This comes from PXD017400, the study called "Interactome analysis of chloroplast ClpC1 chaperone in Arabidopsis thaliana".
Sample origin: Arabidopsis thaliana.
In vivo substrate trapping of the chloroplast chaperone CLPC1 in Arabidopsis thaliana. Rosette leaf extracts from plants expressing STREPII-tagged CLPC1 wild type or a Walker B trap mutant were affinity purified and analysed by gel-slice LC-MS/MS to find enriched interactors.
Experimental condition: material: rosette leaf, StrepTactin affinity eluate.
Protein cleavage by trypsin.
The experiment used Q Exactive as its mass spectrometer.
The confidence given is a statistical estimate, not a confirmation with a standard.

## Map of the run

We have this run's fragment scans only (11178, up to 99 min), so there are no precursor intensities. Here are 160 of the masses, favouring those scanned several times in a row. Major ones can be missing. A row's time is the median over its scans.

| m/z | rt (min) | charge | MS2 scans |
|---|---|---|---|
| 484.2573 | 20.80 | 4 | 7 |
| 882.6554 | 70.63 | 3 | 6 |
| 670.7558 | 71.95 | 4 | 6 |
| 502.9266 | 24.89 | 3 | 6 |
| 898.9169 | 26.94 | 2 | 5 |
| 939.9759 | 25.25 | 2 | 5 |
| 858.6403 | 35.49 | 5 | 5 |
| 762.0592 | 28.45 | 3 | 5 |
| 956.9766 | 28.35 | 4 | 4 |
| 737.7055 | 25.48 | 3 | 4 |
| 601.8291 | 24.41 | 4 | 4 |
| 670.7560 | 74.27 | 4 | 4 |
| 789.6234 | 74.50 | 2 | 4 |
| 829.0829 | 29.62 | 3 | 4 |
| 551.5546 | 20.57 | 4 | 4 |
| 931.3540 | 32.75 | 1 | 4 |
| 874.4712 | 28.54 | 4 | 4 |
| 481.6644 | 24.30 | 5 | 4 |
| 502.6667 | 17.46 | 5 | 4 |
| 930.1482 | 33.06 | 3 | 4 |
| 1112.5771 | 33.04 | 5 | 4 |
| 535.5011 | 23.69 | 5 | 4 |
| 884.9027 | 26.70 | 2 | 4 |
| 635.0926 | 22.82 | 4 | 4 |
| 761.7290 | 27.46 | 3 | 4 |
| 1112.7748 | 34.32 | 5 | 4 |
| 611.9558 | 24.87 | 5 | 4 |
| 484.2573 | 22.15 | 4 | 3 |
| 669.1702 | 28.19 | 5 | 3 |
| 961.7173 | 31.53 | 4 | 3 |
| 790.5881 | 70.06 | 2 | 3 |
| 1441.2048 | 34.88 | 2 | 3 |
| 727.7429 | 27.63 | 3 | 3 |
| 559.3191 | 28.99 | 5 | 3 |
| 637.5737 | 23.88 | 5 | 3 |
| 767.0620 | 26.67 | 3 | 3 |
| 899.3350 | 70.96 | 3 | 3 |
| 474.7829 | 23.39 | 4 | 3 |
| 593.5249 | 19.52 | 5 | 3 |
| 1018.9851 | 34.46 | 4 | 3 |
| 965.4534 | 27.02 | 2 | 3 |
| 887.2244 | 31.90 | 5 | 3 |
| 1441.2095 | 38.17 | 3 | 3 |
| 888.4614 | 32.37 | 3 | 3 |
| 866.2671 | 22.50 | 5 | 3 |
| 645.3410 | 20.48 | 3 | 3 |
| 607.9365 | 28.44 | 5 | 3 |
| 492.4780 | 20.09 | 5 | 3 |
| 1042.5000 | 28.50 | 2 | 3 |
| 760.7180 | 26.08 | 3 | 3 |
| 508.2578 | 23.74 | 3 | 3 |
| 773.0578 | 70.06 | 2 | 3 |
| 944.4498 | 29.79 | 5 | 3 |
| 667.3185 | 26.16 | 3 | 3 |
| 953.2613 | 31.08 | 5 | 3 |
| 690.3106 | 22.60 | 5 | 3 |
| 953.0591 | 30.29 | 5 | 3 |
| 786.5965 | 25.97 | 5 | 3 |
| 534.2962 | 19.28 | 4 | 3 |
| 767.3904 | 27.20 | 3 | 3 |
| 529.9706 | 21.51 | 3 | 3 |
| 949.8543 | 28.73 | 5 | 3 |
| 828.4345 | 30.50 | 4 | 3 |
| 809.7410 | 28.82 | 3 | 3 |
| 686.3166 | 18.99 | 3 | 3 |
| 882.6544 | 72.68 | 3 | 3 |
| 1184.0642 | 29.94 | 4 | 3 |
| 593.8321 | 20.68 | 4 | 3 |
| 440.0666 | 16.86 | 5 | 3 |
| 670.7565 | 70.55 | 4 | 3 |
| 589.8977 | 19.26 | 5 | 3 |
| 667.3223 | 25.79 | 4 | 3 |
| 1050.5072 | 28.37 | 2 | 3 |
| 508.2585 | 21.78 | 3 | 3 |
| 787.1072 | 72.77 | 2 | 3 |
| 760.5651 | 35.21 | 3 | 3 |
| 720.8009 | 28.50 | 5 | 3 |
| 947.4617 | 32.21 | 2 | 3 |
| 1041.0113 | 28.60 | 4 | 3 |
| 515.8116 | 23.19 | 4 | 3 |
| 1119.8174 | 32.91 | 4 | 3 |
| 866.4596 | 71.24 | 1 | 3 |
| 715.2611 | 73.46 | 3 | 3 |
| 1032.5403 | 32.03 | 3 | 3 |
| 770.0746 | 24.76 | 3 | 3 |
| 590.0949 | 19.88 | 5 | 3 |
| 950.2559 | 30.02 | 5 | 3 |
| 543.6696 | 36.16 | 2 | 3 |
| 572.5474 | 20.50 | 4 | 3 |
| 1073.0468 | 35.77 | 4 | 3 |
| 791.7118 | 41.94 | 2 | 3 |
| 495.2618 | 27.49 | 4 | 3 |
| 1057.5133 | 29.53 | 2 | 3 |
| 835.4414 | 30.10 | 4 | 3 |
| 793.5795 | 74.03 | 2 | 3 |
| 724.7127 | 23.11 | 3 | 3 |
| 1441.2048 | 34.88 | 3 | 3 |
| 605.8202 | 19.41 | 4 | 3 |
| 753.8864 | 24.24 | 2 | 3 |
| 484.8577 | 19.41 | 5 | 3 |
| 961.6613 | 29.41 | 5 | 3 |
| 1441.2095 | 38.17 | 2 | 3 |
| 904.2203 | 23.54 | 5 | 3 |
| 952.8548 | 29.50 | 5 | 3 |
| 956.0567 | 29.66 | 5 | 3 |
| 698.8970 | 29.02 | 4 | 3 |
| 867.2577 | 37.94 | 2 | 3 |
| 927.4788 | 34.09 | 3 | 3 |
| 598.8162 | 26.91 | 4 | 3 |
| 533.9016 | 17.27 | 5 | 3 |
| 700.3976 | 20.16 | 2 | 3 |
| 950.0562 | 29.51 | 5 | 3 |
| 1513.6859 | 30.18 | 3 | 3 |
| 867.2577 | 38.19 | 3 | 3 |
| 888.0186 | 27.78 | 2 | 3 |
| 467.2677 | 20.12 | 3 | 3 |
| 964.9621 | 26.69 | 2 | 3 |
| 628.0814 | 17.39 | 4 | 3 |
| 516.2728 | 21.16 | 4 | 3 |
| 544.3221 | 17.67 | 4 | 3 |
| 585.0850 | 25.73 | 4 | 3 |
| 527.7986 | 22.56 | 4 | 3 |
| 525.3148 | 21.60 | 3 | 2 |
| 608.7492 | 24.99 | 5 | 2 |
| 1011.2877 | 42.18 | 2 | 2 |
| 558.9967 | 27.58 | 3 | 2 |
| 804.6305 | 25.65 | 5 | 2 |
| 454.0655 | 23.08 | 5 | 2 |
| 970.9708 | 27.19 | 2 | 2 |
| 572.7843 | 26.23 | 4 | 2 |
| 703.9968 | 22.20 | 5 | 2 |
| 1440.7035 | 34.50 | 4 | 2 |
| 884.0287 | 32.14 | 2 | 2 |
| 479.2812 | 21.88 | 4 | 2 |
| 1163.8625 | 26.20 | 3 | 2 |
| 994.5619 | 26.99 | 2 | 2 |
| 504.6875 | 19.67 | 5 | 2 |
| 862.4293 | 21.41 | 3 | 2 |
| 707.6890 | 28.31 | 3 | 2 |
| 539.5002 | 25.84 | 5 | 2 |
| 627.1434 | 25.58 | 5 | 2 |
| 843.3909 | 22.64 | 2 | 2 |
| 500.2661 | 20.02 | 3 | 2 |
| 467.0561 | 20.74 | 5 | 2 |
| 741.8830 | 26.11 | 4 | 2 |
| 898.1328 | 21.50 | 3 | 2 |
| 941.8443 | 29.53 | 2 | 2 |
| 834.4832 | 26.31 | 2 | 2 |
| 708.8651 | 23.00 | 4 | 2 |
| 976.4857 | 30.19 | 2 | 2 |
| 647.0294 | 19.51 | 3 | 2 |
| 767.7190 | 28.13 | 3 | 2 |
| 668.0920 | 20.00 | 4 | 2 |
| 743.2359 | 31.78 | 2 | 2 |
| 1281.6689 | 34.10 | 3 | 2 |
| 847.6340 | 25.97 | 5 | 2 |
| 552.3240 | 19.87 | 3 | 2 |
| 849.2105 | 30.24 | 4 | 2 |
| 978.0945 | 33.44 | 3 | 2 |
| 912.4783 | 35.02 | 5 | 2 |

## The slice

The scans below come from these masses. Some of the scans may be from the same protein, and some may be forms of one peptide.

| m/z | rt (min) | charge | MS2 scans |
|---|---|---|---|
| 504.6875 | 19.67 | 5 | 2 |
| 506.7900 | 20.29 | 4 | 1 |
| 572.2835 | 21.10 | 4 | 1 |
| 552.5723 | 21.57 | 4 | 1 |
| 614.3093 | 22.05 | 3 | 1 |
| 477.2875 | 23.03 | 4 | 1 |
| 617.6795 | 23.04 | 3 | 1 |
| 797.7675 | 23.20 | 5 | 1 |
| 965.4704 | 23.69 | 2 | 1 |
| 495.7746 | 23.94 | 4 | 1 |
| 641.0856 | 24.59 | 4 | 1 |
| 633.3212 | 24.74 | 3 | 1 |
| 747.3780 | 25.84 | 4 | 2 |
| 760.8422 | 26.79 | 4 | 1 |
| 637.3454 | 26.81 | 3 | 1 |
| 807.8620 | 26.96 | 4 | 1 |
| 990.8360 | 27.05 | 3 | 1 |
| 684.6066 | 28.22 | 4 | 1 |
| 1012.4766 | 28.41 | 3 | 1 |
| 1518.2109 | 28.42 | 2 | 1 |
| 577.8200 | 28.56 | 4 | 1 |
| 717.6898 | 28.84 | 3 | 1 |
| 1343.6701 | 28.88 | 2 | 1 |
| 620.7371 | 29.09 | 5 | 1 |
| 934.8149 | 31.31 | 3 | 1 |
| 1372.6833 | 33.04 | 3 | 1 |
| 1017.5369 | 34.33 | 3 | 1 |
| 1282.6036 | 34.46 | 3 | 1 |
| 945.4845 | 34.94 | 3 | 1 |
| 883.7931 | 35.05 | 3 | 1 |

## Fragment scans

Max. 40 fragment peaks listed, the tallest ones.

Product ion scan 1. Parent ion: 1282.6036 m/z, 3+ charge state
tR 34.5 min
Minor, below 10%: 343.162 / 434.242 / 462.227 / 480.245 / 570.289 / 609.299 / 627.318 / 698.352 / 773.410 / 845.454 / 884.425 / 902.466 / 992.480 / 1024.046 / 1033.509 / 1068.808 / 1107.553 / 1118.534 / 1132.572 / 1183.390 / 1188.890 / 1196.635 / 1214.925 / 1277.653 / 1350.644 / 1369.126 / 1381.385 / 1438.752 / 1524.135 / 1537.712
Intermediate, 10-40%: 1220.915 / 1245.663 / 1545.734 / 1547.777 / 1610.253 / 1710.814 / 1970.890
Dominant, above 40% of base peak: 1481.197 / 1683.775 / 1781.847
Best hit: EGPPVFEQPEMTYEKLMEYGNMLVMEQENVKR
Chance of being right: 90%
Protein: Ribulose bisphosphate carboxylase/oxygenase activase, chloroplastic (RCA, P10896)
What each peak is: [(343.162, "internal ENV"), (462.227, "b5-H2O"), (480.245, "b5"), (570.289, "internal PPVFE"), (609.299, "b6-H2O"), (627.318, "b6"), (698.352, "internal PPVFEQ"), (884.425, "b8"), (902.466, "y7"), (1033.509, "y8"), (1132.572, "y9"), (1245.663, "y10"), (1545.734, "y25^2"), (1547.777, "y13"), (1610.253, "y26^2"), (1683.775, "y27^2"), (1710.814, "y14"), (1781.847, "y29^2"), (1970.890, "y16")]

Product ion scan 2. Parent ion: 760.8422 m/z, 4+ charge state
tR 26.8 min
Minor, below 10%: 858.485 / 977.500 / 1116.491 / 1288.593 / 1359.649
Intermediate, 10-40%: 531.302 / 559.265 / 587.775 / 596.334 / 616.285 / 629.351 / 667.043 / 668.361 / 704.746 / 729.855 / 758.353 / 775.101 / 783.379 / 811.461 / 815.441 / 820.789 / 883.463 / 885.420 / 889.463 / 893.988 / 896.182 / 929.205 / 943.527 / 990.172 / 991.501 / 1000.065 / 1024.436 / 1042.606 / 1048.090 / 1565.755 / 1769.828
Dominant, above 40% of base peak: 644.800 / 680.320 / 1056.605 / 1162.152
Best hit: SYDGISWALDEDTEVAGGGGGGMFHGGGKGR
Chance of being right: 90%
Protein: Tetratricopeptide repeat (TPR)-like superfamily protein (At5g20190, F4K464)
What each peak is: [(531.302, "y6"), (559.265, "y12^2"), (587.775, "y13^2"), (616.285, "y14^2"), (644.800, "y15^2"), (668.361, "y7"), (680.320, "y16^2"), (729.855, "y17^2"), (815.441, "y8"), (1024.436, "y22^2"), (1116.491, "y24^2"), (1288.593, "y15"), (1359.649, "y16")]

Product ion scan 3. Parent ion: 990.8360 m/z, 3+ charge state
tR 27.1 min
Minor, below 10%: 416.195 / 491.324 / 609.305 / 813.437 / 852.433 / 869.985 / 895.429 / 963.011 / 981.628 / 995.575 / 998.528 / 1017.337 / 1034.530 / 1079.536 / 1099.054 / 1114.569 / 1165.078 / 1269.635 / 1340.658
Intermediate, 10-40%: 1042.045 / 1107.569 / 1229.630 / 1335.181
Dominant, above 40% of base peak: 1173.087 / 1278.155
Best hit: MGINPIMMSAGELESGNAGEPAKLIRQR
Chance of being right: 90%
Protein: Ribulose bisphosphate carboxylase/oxygenase activase, chloroplastic (RCA, P10896)
What each peak is: [(416.195, "b4"), (491.324, "y8^2"), (609.305, "b6-NH3"), (813.437, "y15^2"), (869.985, "y16^2"), (963.011, "y18^2"), (981.628, "y8"), (998.528, "y19^2"), (1042.045, "y20^2"), (1099.054, "y21-NH3^2"), (1107.569, "y21^2"), (1173.087, "y22^2"), (1229.630, "y23^2"), (1269.635, "y24-NH3^2"), (1278.155, "y24^2"), (1335.181, "y25^2")]

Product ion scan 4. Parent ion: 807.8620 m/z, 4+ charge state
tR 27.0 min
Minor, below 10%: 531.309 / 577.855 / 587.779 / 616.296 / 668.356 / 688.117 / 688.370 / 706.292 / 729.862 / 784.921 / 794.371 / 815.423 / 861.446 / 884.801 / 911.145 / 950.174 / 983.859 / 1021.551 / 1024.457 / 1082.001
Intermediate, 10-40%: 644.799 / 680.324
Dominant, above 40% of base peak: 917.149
Relative to scan 2, this peptide measures about 188.08 Da heavier. Recurring here: scan 2's y7, y8, y13^2, y14^2, y15^2, y16^2, y17^2 and y22^2.
Best hit: TSSYDGISWALDEDTEVAGGGGGGMFHGGGKGR
Chance of being right: 90%
Protein: Tetratricopeptide repeat (TPR)-like superfamily protein (At5g20190, F4K464)
What each peak is: [(531.309, "y6"), (587.779, "y13^2"), (616.296, "y14^2"), (644.799, "y15^2"), (668.356, "y7"), (680.324, "y16^2"), (706.292, "b7-H2O"), (729.862, "y17^2"), (794.371, "y18^2"), (815.423, "y8"), (1024.457, "y22^2")]

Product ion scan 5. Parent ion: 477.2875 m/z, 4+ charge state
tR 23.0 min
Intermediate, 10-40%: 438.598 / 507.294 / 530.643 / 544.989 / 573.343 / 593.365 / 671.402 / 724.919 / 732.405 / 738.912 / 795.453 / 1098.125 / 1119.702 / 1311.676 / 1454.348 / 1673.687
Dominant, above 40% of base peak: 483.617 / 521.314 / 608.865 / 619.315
Best hit: FRVTDLVRTKPYLVAK
Chance of being right: 90%
Protein: ATP-dependent protease La (LON) domain protein (LCP1, Q9FXH3)
What each peak is: [(438.598, "b11^3"), (530.643, "b13^3"), (593.365, "y5"), (608.865, "b10^2"), (619.315, "b5"), (732.405, "b6"), (738.912, "b12^2"), (795.453, "b13^2")]

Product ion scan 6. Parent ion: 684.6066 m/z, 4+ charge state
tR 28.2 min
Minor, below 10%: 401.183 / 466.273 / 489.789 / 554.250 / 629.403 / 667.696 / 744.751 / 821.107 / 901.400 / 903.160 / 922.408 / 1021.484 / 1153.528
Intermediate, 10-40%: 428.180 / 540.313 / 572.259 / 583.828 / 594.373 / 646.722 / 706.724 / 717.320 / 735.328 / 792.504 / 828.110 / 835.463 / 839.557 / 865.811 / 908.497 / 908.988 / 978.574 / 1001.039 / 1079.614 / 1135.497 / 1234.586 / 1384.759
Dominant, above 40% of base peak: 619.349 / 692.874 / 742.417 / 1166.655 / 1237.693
Best hit: TAGDLNYPSFSVVFASTGEVVKYKR
Chance of being right: 99%
Protein: Subtilisin-like protease SBT1.4 (SBT1.4, Q9LVJ1)
What each peak is: [(466.273, "y3"), (489.789, "y8^2"), (540.313, "y9^2"), (554.250, "b6-H2O"), (572.259, "b6"), (583.828, "y10^2"), (594.373, "y4"), (619.349, "y11^2"), (667.696, "y18^3"), (692.874, "y12^2"), (717.320, "b7-H2O"), (735.328, "b7"), (742.417, "y13^2"), (792.504, "y6"), (835.463, "y15^2"), (901.400, "b9-H2O"), (908.988, "y16^2"), (978.574, "y8"), (1001.039, "y18^2"), (1079.614, "y9"), (1135.497, "b11-H2O"), (1153.528, "b11"), (1166.655, "y10"), (1234.586, "b12-H2O"), (1237.693, "y11"), (1384.759, "y12")]

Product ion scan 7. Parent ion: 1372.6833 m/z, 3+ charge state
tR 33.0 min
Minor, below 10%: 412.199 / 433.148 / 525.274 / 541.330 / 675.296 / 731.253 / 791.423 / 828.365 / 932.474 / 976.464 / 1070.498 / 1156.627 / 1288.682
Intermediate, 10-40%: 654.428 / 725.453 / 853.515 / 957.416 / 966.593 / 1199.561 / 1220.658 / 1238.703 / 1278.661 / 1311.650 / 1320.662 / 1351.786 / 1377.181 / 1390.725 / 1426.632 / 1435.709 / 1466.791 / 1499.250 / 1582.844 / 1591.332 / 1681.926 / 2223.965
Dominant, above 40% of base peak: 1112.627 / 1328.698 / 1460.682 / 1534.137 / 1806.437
Best hit: VLAEKIAQLNSAIDDVSSQLKSEDTPN(deam)GAALSTDEIEATA
Chance of being right: 90%
Protein: hypothetical protein (AT9943_LOCUS3095, A0A7G2DYR0)
What each peak is: [(541.330, "b5"), (654.428, "b6"), (725.453, "b7"), (791.423, "b15^2"), (853.515, "b8"), (966.593, "b9"), (1112.627, "b21^2"), (1220.658, "b23^2"), (1238.703, "b12"), (1328.698, "b25^2"), (1351.786, "b13"), (1460.682, "y15")]

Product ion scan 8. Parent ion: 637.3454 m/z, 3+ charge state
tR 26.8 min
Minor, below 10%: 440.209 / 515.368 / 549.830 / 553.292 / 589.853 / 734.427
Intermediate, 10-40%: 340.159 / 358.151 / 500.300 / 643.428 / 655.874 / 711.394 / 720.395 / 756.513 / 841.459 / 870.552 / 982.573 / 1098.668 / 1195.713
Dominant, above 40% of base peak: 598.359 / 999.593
Best hit: EVELEDPVENIGAKLVR
Chance of being right: 99%
Protein: Chaperonin 60 subunit beta 1, chloroplastic (CPN60B1, P21240) (or a close relative)
What each peak is: [(500.300, "y9^2"), (515.368, "y4"), (549.830, "y10^2"), (589.853, "y11-NH3^2"), (598.359, "y11^2"), (643.428, "y6"), (655.874, "y12^2"), (711.394, "y13-H2O^2"), (720.395, "y13^2"), (756.513, "y7"), (841.459, "y15^2"), (870.552, "y8"), (982.573, "y9-NH3"), (999.593, "y9"), (1098.668, "y10"), (1195.713, "y11")]

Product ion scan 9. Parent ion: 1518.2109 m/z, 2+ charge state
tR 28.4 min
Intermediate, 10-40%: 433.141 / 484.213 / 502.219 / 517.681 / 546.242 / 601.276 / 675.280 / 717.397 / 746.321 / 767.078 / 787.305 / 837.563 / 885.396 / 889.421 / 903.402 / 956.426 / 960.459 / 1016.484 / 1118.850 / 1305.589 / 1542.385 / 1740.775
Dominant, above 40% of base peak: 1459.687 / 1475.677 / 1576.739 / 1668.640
Best hit: SAIDDVSSQLKSEDTPNGAALSTDEIEATA
Chance of being right: 60%
Protein: hypothetical protein (AT9943_LOCUS3095, A0A7G2DYR0), if the peptide is right
What each peak is: [(502.219, "b5"), (601.276, "b6"), (885.396, "b9-H2O"), (903.402, "b9"), (1016.484, "b10"), (1459.687, "y15"), (1475.677, "b14"), (1576.739, "b15")]

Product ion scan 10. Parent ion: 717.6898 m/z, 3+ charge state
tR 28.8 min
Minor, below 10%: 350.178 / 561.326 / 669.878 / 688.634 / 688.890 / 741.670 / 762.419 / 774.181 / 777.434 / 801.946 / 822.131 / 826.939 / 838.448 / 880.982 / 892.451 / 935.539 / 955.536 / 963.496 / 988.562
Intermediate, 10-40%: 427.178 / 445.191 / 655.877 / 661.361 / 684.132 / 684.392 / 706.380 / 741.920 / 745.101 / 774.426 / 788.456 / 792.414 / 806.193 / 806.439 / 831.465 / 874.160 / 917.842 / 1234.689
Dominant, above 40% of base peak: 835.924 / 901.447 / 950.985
Best hit: SYVMSFDAETLQRYATIR
Chance of being right: 90%
Protein: UV-B-induced protein At3g17800, chloroplastic (At3g17800, Q9LVJ0)
What each peak is: [(350.178, "b3"), (561.326, "y9^2"), (661.361, "y11^2"), (762.419, "y6-NH3"), (792.414, "y13^2"), (826.939, "y14-H2O^2"), (835.924, "y14^2"), (892.451, "y15-H2O^2"), (901.447, "y15^2"), (950.985, "y16^2")]

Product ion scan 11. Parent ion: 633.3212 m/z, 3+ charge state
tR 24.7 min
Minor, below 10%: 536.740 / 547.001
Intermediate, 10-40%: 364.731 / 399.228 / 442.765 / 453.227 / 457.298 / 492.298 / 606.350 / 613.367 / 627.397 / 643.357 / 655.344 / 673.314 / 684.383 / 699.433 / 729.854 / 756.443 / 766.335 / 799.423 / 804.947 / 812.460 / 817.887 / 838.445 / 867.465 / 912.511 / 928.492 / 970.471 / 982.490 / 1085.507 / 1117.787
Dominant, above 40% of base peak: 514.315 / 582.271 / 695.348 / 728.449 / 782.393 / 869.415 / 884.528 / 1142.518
Best hit: LMKAQALGDTSSLEFMR
Chance of being right: 99%
Protein: Heat shock protein 90-5, chloroplastic (HSP90-5, Q9SIF2)
What each peak is: [(453.227, "y3"), (582.271, "y4"), (643.357, "b6"), (695.348, "y5"), (728.449, "a7"), (756.443, "b7"), (782.393, "y6"), (869.415, "y7"), (928.492, "b9"), (970.471, "y8"), (1085.507, "y9"), (1142.518, "y10")]

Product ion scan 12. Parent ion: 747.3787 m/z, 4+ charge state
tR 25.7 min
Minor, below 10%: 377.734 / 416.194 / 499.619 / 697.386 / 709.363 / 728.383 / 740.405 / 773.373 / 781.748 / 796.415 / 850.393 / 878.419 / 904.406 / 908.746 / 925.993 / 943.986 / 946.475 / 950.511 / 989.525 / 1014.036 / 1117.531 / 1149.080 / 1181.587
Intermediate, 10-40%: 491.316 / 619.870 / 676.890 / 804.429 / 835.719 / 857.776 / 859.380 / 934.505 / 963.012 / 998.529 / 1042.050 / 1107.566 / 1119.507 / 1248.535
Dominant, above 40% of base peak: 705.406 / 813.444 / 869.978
Relative to scan 3, the neutral mass is about 16.00 Da heavier. Shared peaks include that scan's b4, y8^2, y15^2, y16^2, y18^2, y19^2, y20^2 and y21^2.
Best hit: MGINPIM(ox)MSAGELESGNAGEPAKLIRQR
Chance of being right: 85%
Next best: M(ox)GINPIMMSAGELESGNAGEPAKLIRQR (5%)
Protein: Ribulose bisphosphate carboxylase/oxygenase activase, chloroplastic (RCA, P10896)
What each peak is, taking the likeliest candidate: [(416.194, "b4"), (491.316, "y8^2"), (499.619, "y14^3"), (619.870, "y11^2"), (676.890, "y12^2"), (705.406, "y13^2"), (740.405, "y14-NH3^2"), (773.373, "b7"), (804.429, "y15-H2O^2"), (813.444, "y15^2"), (857.776, "y24^3"), (869.978, "y16^2"), (904.406, "b8"), (925.993, "y17-NH3^2"), (934.505, "y17^2"), (963.012, "y18^2"), (989.525, "y19-H2O^2"), (998.529, "y19^2"), (1042.050, "y20^2"), (1107.566, "y21^2"), (1119.507, "b11"), (1248.535, "b12")]

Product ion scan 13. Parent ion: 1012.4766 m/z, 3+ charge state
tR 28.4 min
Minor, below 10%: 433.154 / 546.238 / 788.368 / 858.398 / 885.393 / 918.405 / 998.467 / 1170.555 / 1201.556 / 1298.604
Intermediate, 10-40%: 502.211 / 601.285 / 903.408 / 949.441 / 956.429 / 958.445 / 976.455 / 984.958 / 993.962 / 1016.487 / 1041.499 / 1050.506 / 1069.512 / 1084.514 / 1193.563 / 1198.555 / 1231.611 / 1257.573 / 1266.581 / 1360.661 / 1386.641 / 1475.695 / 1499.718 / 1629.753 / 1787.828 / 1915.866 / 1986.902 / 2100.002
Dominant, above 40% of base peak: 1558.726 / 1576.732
Best hit: SAIDDVSSQLKSEDTPNGAALSTDEIEATA
Chance of being right: 90%
Protein: hypothetical protein (AT9943_LOCUS3095, A0A7G2DYR0)
What each peak is: [(433.154, "internal SEDT"), (502.211, "b5"), (601.285, "b6"), (885.393, "b9-H2O"), (903.408, "b9"), (918.405, "y9-H2O"), (949.441, "b19-H2O^2"), (958.445, "b19^2"), (984.958, "b20-H2O^2"), (993.962, "b20^2"), (998.467, "b10-H2O"), (1016.487, "b10"), (1041.499, "b21-H2O^2"), (1050.506, "b21^2"), (1231.611, "b12"), (1257.573, "b25-H2O^2"), (1266.581, "b25^2"), (1360.661, "b13"), (1475.695, "b14"), (1558.726, "b15-H2O"), (1576.732, "b15"), (1787.828, "b17"), (1915.866, "b19"), (1986.902, "b20"), (2100.002, "b21")]

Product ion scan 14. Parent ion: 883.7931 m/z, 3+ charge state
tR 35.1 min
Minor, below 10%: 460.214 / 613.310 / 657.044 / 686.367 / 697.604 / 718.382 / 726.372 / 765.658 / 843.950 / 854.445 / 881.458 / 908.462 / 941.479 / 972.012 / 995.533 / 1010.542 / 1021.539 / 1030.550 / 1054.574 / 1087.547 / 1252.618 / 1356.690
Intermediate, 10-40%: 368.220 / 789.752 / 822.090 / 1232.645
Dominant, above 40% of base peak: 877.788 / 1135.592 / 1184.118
Best hit: QGPPPMVQERFQSIISQLFQYR
Chance of being right: 90%
Protein: ATP-dependent Clp protease proteolytic subunit 5, chloroplastic (CLPP5, Q9S834)
What each peak is: [(460.214, "b5-NH3"), (613.310, "y4"), (789.752, "y19^3"), (854.445, "y6"), (877.788, "parent-H2O^3"), (941.479, "y7"), (972.012, "y15^2"), (1021.539, "y16^2"), (1054.574, "y8"), (1135.592, "y18^2"), (1184.118, "y19^2"), (1232.645, "y20^2")]

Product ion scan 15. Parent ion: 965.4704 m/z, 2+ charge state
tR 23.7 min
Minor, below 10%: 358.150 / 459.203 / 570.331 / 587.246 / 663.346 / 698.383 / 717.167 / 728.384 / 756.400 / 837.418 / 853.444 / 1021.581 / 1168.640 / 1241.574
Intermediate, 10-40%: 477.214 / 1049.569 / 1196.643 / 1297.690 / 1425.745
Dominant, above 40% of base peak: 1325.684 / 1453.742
Best hit: LVNSREGPPVFEQPEMT
Chance of being right: 90%
Protein: Ribulose bisphosphate carboxylase/oxygenase activase, chloroplastic (RCA, P10896)
What each peak is: [(570.331, "b5"), (587.246, "y5-H2O"), (663.346, "b12^2"), (756.400, "b7"), (853.444, "b8"), (1021.581, "a10"), (1049.569, "b10"), (1168.640, "a11"), (1196.643, "b11"), (1297.690, "a12"), (1325.684, "b12"), (1425.745, "a13"), (1453.742, "b13")]

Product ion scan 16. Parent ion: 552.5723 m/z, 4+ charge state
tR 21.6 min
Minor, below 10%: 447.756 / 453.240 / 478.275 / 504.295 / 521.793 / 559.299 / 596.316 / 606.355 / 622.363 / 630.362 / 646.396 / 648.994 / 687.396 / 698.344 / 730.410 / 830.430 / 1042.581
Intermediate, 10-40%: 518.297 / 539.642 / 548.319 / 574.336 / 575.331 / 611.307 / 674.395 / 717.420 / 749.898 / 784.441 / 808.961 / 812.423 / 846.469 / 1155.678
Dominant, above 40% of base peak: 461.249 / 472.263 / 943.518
Best hit: unknown

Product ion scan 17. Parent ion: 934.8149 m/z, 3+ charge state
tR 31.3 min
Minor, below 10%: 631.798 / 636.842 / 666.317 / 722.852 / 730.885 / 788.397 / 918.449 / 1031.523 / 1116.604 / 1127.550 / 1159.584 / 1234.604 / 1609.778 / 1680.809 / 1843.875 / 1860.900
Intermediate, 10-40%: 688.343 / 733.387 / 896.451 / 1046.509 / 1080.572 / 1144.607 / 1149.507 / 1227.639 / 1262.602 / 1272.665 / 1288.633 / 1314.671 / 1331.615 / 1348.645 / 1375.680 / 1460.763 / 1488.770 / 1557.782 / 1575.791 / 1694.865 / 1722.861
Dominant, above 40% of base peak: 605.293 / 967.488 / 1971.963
Best hit: IIGFDNTRQVQCISFIAYKPPSFTG
Chance of being right: 90%
Protein: Ribulose bisphosphate carboxylase small subunit 1A, chloroplastic (RBCS-1A, P10795)
What each peak is: [(605.293, "y6"), (636.842, "b11^2"), (688.343, "b12^2"), (733.387, "y7"), (788.397, "b14^2"), (896.451, "y8"), (967.488, "y9"), (1080.572, "y10"), (1144.607, "b10"), (1227.639, "y11"), (1272.665, "b11"), (1288.633, "y23^2"), (1314.671, "y12"), (1375.680, "b12"), (1460.763, "a13"), (1488.770, "b13"), (1557.782, "b14-H2O"), (1575.791, "b14"), (1694.865, "a15"), (1722.861, "b15")]

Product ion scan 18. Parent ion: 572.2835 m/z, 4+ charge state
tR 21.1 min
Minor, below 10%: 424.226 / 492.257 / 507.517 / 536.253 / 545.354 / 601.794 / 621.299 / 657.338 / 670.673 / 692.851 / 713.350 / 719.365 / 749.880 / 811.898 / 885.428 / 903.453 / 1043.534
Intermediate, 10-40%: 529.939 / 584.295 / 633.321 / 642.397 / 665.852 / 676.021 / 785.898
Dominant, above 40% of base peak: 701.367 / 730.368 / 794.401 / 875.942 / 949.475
Best hit: MEKFYWAPTREDRIGVC(cam)K
Chance of being right: 90%
Protein: Ribulose bisphosphate carboxylase/oxygenase activase, chloroplastic (RCA, P10896)
What each peak is: [(424.226, "y7^2"), (529.939, "y13^3"), (536.253, "b4"), (584.295, "y14^3"), (633.321, "y15^3"), (657.338, "y11-NH3^2"), (665.852, "y11^2"), (676.021, "y16^3"), (692.851, "y12-NH3^2"), (701.367, "y12^2"), (785.898, "y13-NH3^2"), (794.401, "y13^2"), (875.942, "y14^2"), (903.453, "b14-H2O^2"), (949.475, "y15^2")]

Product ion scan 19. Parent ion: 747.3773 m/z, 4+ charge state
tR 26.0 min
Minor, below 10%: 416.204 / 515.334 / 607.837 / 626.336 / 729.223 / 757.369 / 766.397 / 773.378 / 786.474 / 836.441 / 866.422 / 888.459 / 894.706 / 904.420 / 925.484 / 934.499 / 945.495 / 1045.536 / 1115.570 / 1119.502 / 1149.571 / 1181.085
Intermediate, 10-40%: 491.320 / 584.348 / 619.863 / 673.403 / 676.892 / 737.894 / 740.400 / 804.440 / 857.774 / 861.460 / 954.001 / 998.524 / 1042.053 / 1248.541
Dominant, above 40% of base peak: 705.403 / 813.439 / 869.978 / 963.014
Same precursor as scan 12 and at about the same time. A modification may sit on another residue here, which would move the fragments between the two sites. Shared peaks include that scan's y13^2, y15^2, y16^2, y17^2, y18^2, y19^2, y20^2 and y24^3.
Best hit: MGINPIMM(ox)SAGELESGNAGEPAKLIRQR
Chance of being right: 90%
Next best: MGINPIM(ox)MSAGELESGNAGEPAKLIRQR (5%)
Protein: Ribulose bisphosphate carboxylase/oxygenase activase, chloroplastic (RCA, P10896)
What each peak is, taking the likeliest candidate: [(416.204, "b4"), (491.320, "y8^2"), (584.348, "y10^2"), (619.863, "y11^2"), (626.336, "b6"), (676.892, "y12^2"), (705.403, "y13^2"), (740.400, "y14-NH3^2"), (757.369, "b7"), (804.440, "y15-H2O^2"), (813.439, "y15^2"), (857.774, "y24^3"), (861.460, "y16-NH3^2"), (869.978, "y16^2"), (904.420, "b8"), (925.484, "y17-H2O^2"), (934.499, "y17^2"), (954.001, "y18-H2O^2"), (963.014, "y18^2"), (998.524, "y19^2"), (1042.053, "y20^2"), (1115.570, "y21^2"), (1119.502, "b11"), (1181.085, "y22^2"), (1248.541, "b12")]

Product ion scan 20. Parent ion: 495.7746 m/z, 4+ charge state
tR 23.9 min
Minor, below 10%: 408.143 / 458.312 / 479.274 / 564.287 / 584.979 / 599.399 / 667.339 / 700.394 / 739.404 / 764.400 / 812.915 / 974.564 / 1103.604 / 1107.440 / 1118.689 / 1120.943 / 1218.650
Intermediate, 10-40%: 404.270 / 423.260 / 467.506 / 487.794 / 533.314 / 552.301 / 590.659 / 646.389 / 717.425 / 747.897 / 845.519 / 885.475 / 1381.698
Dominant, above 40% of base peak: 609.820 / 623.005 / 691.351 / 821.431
Best hit: LPKFIYDEEKALEKTR
Chance of being right: 99%
Protein: hypothetical protein (AT9943_LOCUS3095, A0A7G2DYR0)
What each peak is: [(408.143, "internal YDE"), (423.260, "y7^2"), (467.506, "y15^4"), (479.274, "y8-NH3^2"), (487.794, "y8^2"), (533.314, "y4"), (552.301, "y9^2"), (590.659, "y14^3"), (599.399, "b5"), (609.820, "y10^2"), (623.005, "y15^3"), (646.389, "y5"), (691.351, "y11^2"), (700.394, "y6-NH3"), (717.425, "y6"), (747.897, "y12^2"), (764.400, "internal PKFIYD"), (812.915, "y13-NH3^2"), (821.431, "y13^2"), (845.519, "y7"), (885.475, "y14^2"), (974.564, "y8"), (1103.604, "y9"), (1218.650, "y10"), (1381.698, "y11")]

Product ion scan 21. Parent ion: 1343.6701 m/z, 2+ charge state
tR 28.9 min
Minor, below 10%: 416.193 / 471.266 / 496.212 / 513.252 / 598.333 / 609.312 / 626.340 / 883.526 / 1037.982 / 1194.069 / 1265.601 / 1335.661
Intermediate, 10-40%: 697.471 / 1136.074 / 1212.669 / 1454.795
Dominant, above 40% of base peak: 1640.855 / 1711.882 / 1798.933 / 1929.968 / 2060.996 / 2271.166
Against scan 3, this peptide measures about 284.16 Da lighter. The peaks in common include that scan's b4. Moved by the same mass, divided by the ion's charge: that scan's y8 to 697.471 (y6 here), y24^2 to 1136.074 (y22^2 here).
Best hit: MGINPIMMSAGELESGNAGEPAKLIR
Chance of being right: 90%
Protein: Ribulose bisphosphate carboxylase/oxygenase activase, chloroplastic (RCA, P10896)
What each peak is: [(416.193, "b4"), (513.252, "b5"), (598.333, "a6"), (609.312, "b6-NH3"), (626.340, "b6"), (697.471, "y6"), (883.526, "y8"), (1136.074, "y22^2"), (1212.669, "y12"), (1454.795, "y14"), (1640.855, "y16"), (1711.882, "y17"), (1798.933, "y18"), (1929.968, "y19"), (2060.996, "y20"), (2271.166, "y22")]

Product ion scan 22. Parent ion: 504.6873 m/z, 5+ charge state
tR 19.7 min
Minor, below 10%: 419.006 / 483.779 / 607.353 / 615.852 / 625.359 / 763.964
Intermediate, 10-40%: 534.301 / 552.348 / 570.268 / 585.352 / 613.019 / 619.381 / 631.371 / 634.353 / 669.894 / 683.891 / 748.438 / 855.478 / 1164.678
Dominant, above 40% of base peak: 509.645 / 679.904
Best hit: VLQNDIDLLHPPPELEKRKHK
Chance of being right: 90%
Protein: Small ribosomal subunit protein eS27w (RPS27D, Q8L953)
What each peak is: [(613.019, "y15^3"), (631.371, "y10^2"), (679.904, "y11^2"), (748.438, "y12^2"), (1164.678, "y9")]

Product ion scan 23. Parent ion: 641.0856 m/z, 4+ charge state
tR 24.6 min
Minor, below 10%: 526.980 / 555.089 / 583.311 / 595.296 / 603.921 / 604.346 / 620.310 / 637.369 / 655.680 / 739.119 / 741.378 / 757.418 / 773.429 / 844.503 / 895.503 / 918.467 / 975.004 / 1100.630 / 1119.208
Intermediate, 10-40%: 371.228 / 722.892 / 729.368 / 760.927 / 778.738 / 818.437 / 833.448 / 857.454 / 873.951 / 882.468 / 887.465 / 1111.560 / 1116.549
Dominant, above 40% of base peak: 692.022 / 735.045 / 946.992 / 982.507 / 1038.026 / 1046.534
Best hit: NLIEQAEQDYEKEKLNERIAK
Chance of being right: 90%
Protein: Chaperonin 60 subunit beta 1, chloroplastic (CPN60B1, P21240) (or a close relative)
What each peak is: [(371.228, "internal EKL"), (760.927, "y12^2"), (778.738, "y19^3"), (818.437, "y13^2"), (873.951, "y14-NH3^2"), (882.468, "y14^2"), (946.992, "y15^2"), (982.507, "y16^2"), (1038.026, "y17-NH3^2"), (1046.534, "y17^2"), (1100.630, "y9")]

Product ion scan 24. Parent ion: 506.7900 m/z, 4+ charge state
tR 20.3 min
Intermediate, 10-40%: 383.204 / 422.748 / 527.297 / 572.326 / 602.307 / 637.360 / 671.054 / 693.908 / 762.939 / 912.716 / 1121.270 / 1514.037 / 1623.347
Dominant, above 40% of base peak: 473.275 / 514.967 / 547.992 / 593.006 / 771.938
Best hit: (pyro)-QTVAVGVIKSVDKKDPTGAK
Chance of being right: 90%
Protein: Elongation factor 1-alpha 1 (A1, P0DH99)
What each peak is: [(422.748, "y8^2"), (473.275, "y5"), (514.967, "y15^3"), (547.992, "y16^3"), (637.360, "y12^2"), (693.908, "y13^2"), (762.939, "y15-H2O^2"), (771.938, "y15^2")]

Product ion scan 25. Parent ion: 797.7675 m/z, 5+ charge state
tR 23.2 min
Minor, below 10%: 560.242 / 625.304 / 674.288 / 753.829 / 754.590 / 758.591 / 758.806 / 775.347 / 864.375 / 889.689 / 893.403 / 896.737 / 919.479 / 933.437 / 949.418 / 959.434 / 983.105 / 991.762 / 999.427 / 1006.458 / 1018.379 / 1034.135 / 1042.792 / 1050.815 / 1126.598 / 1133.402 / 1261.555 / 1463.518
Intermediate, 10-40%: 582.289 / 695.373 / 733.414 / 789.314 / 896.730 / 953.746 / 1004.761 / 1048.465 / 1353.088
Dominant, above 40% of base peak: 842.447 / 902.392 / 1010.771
Best hit: SGGRSDGGDGGDDNTDVHYRKMIEANPGNGIFLSNYAK
Chance of being right: 90%
Protein: Tetratricopeptide repeat (TPR)-like superfamily protein (At5g20190, F4K464)
What each peak is: [(560.242, "b6"), (582.289, "y5"), (674.288, "b8"), (695.373, "y6"), (789.314, "b9"), (842.447, "y7"), (864.375, "b25^3"), (902.392, "b26^3"), (953.746, "b28^3"), (991.762, "b29^3"), (1010.771, "b30^3"), (1018.379, "b12"), (1048.465, "b31^3"), (1126.598, "y10"), (1133.402, "b13"), (1353.088, "b26^2"), (1463.518, "b16")]

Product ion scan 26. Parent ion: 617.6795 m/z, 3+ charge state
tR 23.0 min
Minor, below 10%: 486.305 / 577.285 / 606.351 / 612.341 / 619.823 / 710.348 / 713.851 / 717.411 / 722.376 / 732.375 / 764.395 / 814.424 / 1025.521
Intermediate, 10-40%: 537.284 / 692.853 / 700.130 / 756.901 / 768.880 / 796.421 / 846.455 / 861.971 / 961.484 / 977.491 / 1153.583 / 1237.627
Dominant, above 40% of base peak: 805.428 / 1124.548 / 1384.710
Best hit: KLPKFIYDEEKALEK
Chance of being right: 99%
Protein: hypothetical protein (AT9943_LOCUS3095, A0A7G2DYR0)
What each peak is: [(486.305, "internal LPKF"), (537.284, "y13^3"), (692.853, "y11^2"), (717.411, "y6"), (756.901, "y12^2"), (764.395, "internal PKFIYD"), (796.421, "y13-H2O^2"), (805.428, "y13^2"), (846.455, "y7"), (861.971, "y14^2"), (961.484, "y8"), (1124.548, "y9"), (1237.627, "y10"), (1384.710, "y11")]

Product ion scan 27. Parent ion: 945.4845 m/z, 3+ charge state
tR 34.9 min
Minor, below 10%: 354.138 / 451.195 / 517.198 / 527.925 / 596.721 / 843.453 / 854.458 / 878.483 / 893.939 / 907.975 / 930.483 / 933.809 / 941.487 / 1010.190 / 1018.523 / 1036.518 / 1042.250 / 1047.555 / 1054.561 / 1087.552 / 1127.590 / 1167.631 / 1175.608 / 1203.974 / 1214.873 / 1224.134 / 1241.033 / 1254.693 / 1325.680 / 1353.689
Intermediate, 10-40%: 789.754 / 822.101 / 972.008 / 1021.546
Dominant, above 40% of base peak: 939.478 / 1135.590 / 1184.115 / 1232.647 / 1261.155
Relative to scan 14, this peptide measures about 185.07 Da heavier. The peaks in common include that scan's y6, y7, y8, y15^2, y16^2, y18^2, y19^2 and y20^2.
Best hit: QGQGPPPMVQERFQSIISQLFQYR
Chance of being right: 99%
Protein: ATP-dependent Clp protease proteolytic subunit 5, chloroplastic (CLPP5, Q9S834)
What each peak is: [(354.138, "b4-NH3"), (451.195, "b5-NH3"), (843.453, "y13^2"), (854.458, "y6"), (907.975, "y14^2"), (939.478, "parent-H2O^3"), (941.487, "y7"), (972.008, "y15^2"), (1021.546, "y16^2"), (1054.561, "y8"), (1135.590, "y18^2"), (1167.631, "y9"), (1175.608, "y19-NH3^2"), (1184.115, "y19^2"), (1224.134, "y20-NH3^2"), (1232.647, "y20^2"), (1254.693, "y10"), (1261.155, "y21^2"), (1353.689, "y23^2")]

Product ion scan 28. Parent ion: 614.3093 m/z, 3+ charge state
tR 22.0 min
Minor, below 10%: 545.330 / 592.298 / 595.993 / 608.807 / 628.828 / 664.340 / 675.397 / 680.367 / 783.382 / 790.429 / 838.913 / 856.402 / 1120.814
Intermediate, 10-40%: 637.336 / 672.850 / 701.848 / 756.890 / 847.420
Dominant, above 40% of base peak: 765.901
Best hit: FYWAPTREDRIGVCK
Chance of being right: 90%
Protein: Ribulose bisphosphate carboxylase/oxygenase activase, chloroplastic (RCA, P10896)
What each peak is: [(628.828, "y11-NH3^2"), (637.336, "y11^2"), (664.340, "y12-NH3^2"), (672.850, "y12^2"), (675.397, "y6"), (756.890, "y13-H2O^2"), (765.901, "y13^2"), (790.429, "y7"), (838.913, "b14-H2O^2"), (847.420, "y14^2")]

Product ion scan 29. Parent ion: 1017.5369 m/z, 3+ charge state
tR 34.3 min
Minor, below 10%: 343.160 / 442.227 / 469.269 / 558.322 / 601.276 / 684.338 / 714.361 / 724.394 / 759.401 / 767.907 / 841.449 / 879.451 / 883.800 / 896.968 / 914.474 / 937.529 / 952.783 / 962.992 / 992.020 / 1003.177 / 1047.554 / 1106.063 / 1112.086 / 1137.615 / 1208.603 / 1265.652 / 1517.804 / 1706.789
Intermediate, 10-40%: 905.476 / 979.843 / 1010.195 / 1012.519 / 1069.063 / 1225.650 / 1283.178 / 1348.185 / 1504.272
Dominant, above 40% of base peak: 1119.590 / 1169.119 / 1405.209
Best hit: IKDEDIVTLVDQFPGQSIDFFGALRAR
Chance of being right: 90%
Protein: Ribulose bisphosphate carboxylase/oxygenase activase, chloroplastic (RCA, P10896)
What each peak is: [(343.160, "internal VDQ"), (469.269, "y8^2"), (601.276, "b5"), (714.361, "b6"), (759.401, "y14-NH3^2"), (767.907, "y14^2"), (841.449, "y15^2"), (896.968, "y16-NH3^2"), (905.476, "y16^2"), (914.474, "b8"), (937.529, "y8"), (962.992, "y17^2"), (979.843, "y26^3"), (1012.519, "y18^2"), (1069.063, "y19^2"), (1119.590, "y20^2"), (1169.119, "y21^2"), (1225.650, "y22^2"), (1283.178, "y23^2"), (1405.209, "y25^2"), (1517.804, "y14-NH3")]

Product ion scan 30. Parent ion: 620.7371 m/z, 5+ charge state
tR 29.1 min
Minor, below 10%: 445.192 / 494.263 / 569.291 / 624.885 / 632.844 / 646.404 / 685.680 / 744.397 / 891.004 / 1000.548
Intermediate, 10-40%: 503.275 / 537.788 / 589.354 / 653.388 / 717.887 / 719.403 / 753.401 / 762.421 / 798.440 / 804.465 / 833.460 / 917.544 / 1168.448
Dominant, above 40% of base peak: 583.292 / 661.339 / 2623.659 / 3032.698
Best hit: HIRPDVSTVC(cam)VGLAASMGAFLLSAGTKGKR
Chance of being right: 90%
Protein: ATP-dependent Clp protease proteolytic subunit 5, chloroplastic (CLPP5, Q9S834)
What each peak is: [(494.263, "b9-H2O^2"), (503.275, "b9^2"), (583.292, "b10^2"), (589.354, "y11^2"), (624.885, "y12^2"), (646.404, "y6"), (653.388, "y13^2"), (661.339, "b12^2"), (717.887, "b13^2"), (744.397, "b14-H2O^2"), (753.401, "b14^2"), (762.421, "y15^2"), (804.465, "y8"), (833.460, "y17^2"), (917.544, "y9")]

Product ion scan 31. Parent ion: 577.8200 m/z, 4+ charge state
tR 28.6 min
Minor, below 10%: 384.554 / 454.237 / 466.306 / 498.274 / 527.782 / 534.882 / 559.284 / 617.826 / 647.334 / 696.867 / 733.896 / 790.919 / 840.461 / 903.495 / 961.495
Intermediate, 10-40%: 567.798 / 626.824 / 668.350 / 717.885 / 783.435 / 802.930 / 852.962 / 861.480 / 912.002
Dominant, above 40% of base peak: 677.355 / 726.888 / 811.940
Best hit: AMGILTVGIVTTPFSFEGRRR
Chance of being right: 90%
Protein: Cell division protein FtsZ homolog 2-2, chloroplastic (FTSZ2-2, Q9LXJ0)
What each peak is: [(527.782, "y8^2"), (567.798, "y9-NH3^2"), (617.826, "y10-H2O^2"), (626.824, "y10^2"), (668.350, "y11-H2O^2"), (677.355, "y11^2"), (717.885, "y12-H2O^2"), (726.888, "y12^2"), (783.435, "y13^2"), (802.930, "y14-H2O^2"), (811.940, "y14^2"), (852.962, "y15-NH3^2"), (861.480, "y15^2"), (903.495, "y16-NH3^2"), (912.002, "y16^2")]

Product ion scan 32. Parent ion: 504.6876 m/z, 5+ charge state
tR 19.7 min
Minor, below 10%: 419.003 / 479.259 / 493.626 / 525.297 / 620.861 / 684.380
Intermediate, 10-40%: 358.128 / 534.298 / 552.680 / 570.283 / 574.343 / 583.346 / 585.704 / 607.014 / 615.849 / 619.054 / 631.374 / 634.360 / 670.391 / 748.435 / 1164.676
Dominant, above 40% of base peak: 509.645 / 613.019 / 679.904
The same precursor as scan 22 and at about the same time. The peaks in common include scan 22's y9, y10^2, y11^2, y12^2 and y15^3.
Best hit: VLQNDIDLLHPPPELEKRKHK
Chance of being right: 90%
Protein: Small ribosomal subunit protein eS27w (RPS27D, Q8L953)
What each peak is: [(479.259, "internal DLLH"), (570.283, "b5"), (574.343, "y9-NH3^2"), (613.019, "y15^3"), (631.374, "y10^2"), (679.904, "y11^2"), (748.435, "y12^2"), (1164.676, "y9")]

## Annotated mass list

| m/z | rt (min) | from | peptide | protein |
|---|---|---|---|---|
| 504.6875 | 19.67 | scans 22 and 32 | VLQNDIDLLHPPPELEKRKHK | RPS27D |
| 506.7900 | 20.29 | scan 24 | (pyro)-QTVAVGVIKSVDKKDPTGAK | A1 |
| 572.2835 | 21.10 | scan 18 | MEKFYWAPTREDRIGVC(cam)K | RCA |
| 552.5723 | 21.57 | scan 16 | unassigned | - |
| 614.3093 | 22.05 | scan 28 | FYWAPTREDRIGVCK | RCA |
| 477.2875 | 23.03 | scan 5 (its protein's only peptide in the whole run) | FRVTDLVRTKPYLVAK | LCP1 (rests on one peptide) |
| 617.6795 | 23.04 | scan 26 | KLPKFIYDEEKALEK | hypothetical protein (A0A7G2DYR0) |
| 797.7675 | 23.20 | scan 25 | SGGRSDGGDGGDDNTDVHYRKMIEANPGNGIFLSNYAK | Tetratricopeptide repeat (TPR)-like superfamily protein (F4K464) |
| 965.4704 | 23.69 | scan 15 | LVNSREGPPVFEQPEMT | RCA |
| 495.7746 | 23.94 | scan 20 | LPKFIYDEEKALEKTR | hypothetical protein (A0A7G2DYR0) |
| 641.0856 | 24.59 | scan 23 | NLIEQAEQDYEKEKLNERIAK | CPN60B1 (or a close relative) |
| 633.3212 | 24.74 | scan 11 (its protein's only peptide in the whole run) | LMKAQALGDTSSLEFMR | HSP90-5 (rests on one peptide) |
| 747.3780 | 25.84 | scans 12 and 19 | MGINPIMM(ox)SAGELESGNAGEPAKLIRQR (site uncertain) | RCA |
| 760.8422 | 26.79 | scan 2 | SYDGISWALDEDTEVAGGGGGGMFHGGGKGR | Tetratricopeptide repeat (TPR)-like superfamily protein (F4K464) |
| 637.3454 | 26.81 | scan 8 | EVELEDPVENIGAKLVR | CPN60B1 (or a close relative) |
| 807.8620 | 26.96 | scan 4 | TSSYDGISWALDEDTEVAGGGGGGMFHGGGKGR | Tetratricopeptide repeat (TPR)-like superfamily protein (F4K464) |
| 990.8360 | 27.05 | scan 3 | MGINPIMMSAGELESGNAGEPAKLIRQR | RCA |
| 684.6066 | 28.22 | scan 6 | TAGDLNYPSFSVVFASTGEVVKYKR | SBT1.4 |
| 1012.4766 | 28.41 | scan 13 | SAIDDVSSQLKSEDTPNGAALSTDEIEATA | hypothetical protein (A0A7G2DYR0) |
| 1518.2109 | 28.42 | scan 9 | SAIDDVSSQLKSEDTPNGAALSTDEIEATA (uncertain) | hypothetical protein (A0A7G2DYR0), if the peptide is right |
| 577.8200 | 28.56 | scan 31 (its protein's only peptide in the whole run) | AMGILTVGIVTTPFSFEGRRR | FTSZ2-2 (rests on one peptide) |
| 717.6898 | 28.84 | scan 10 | SYVMSFDAETLQRYATIR | At3g17800 |
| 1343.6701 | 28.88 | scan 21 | MGINPIMMSAGELESGNAGEPAKLIR | RCA |
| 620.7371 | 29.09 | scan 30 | HIRPDVSTVC(cam)VGLAASMGAFLLSAGTKGKR | CLPP5 |
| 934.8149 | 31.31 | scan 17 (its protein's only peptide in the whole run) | IIGFDNTRQVQCISFIAYKPPSFTG | RBCS-1A (rests on one peptide) |
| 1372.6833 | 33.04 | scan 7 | VLAEKIAQLNSAIDDVSSQLKSEDTPN(deam)GAALSTDEIEATA | hypothetical protein (A0A7G2DYR0) |
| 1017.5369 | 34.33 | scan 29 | IKDEDIVTLVDQFPGQSIDFFGALRAR | RCA |
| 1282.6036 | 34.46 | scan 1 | EGPPVFEQPEMTYEKLMEYGNMLVMEQENVKR | RCA |
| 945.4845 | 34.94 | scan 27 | QGQGPPPMVQERFQSIISQLFQYR | CLPP5 |
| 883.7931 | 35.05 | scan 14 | QGPPPMVQERFQSIISQLFQYR | CLPP5 |

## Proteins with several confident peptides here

- Scans 1, 3, 12, 15, 18, 19, 21, 28 and 29: 7 peptides of Ribulose bisphosphate carboxylase/oxygenase activase, chloroplastic (RCA, P10896). These scans cover residues 182-209, 300-317, 325-351 and 373-409 of its 474 residues.
- Scans 2, 4 and 25: 3 peptides of Tetratricopeptide repeat (TPR)-like superfamily protein (At5g20190, F4K464). These scans cover residues 109-179 of its 290 residues.
- Scans 7, 13, 20 and 26: 4 peptides of hypothetical protein (AT9943_LOCUS3095, A0A7G2DYR0). These scans cover residues 206-222 and 224-263 of its 263 residues. Scan 9 may belong here too.
- Scans 8 and 23: 2 peptides of Chaperonin 60 subunit beta 1, chloroplastic (CPN60B1, P21240). These scans cover residues 114-130 and 405-425 of its 600 residues. Each could also come from a close relative.
- Scans 14, 27 and 30: 3 peptides of ATP-dependent Clp protease proteolytic subunit 5, chloroplastic (CLPP5, Q9S834). These scans cover residues 100-123 and 178-207 of its 298 residues.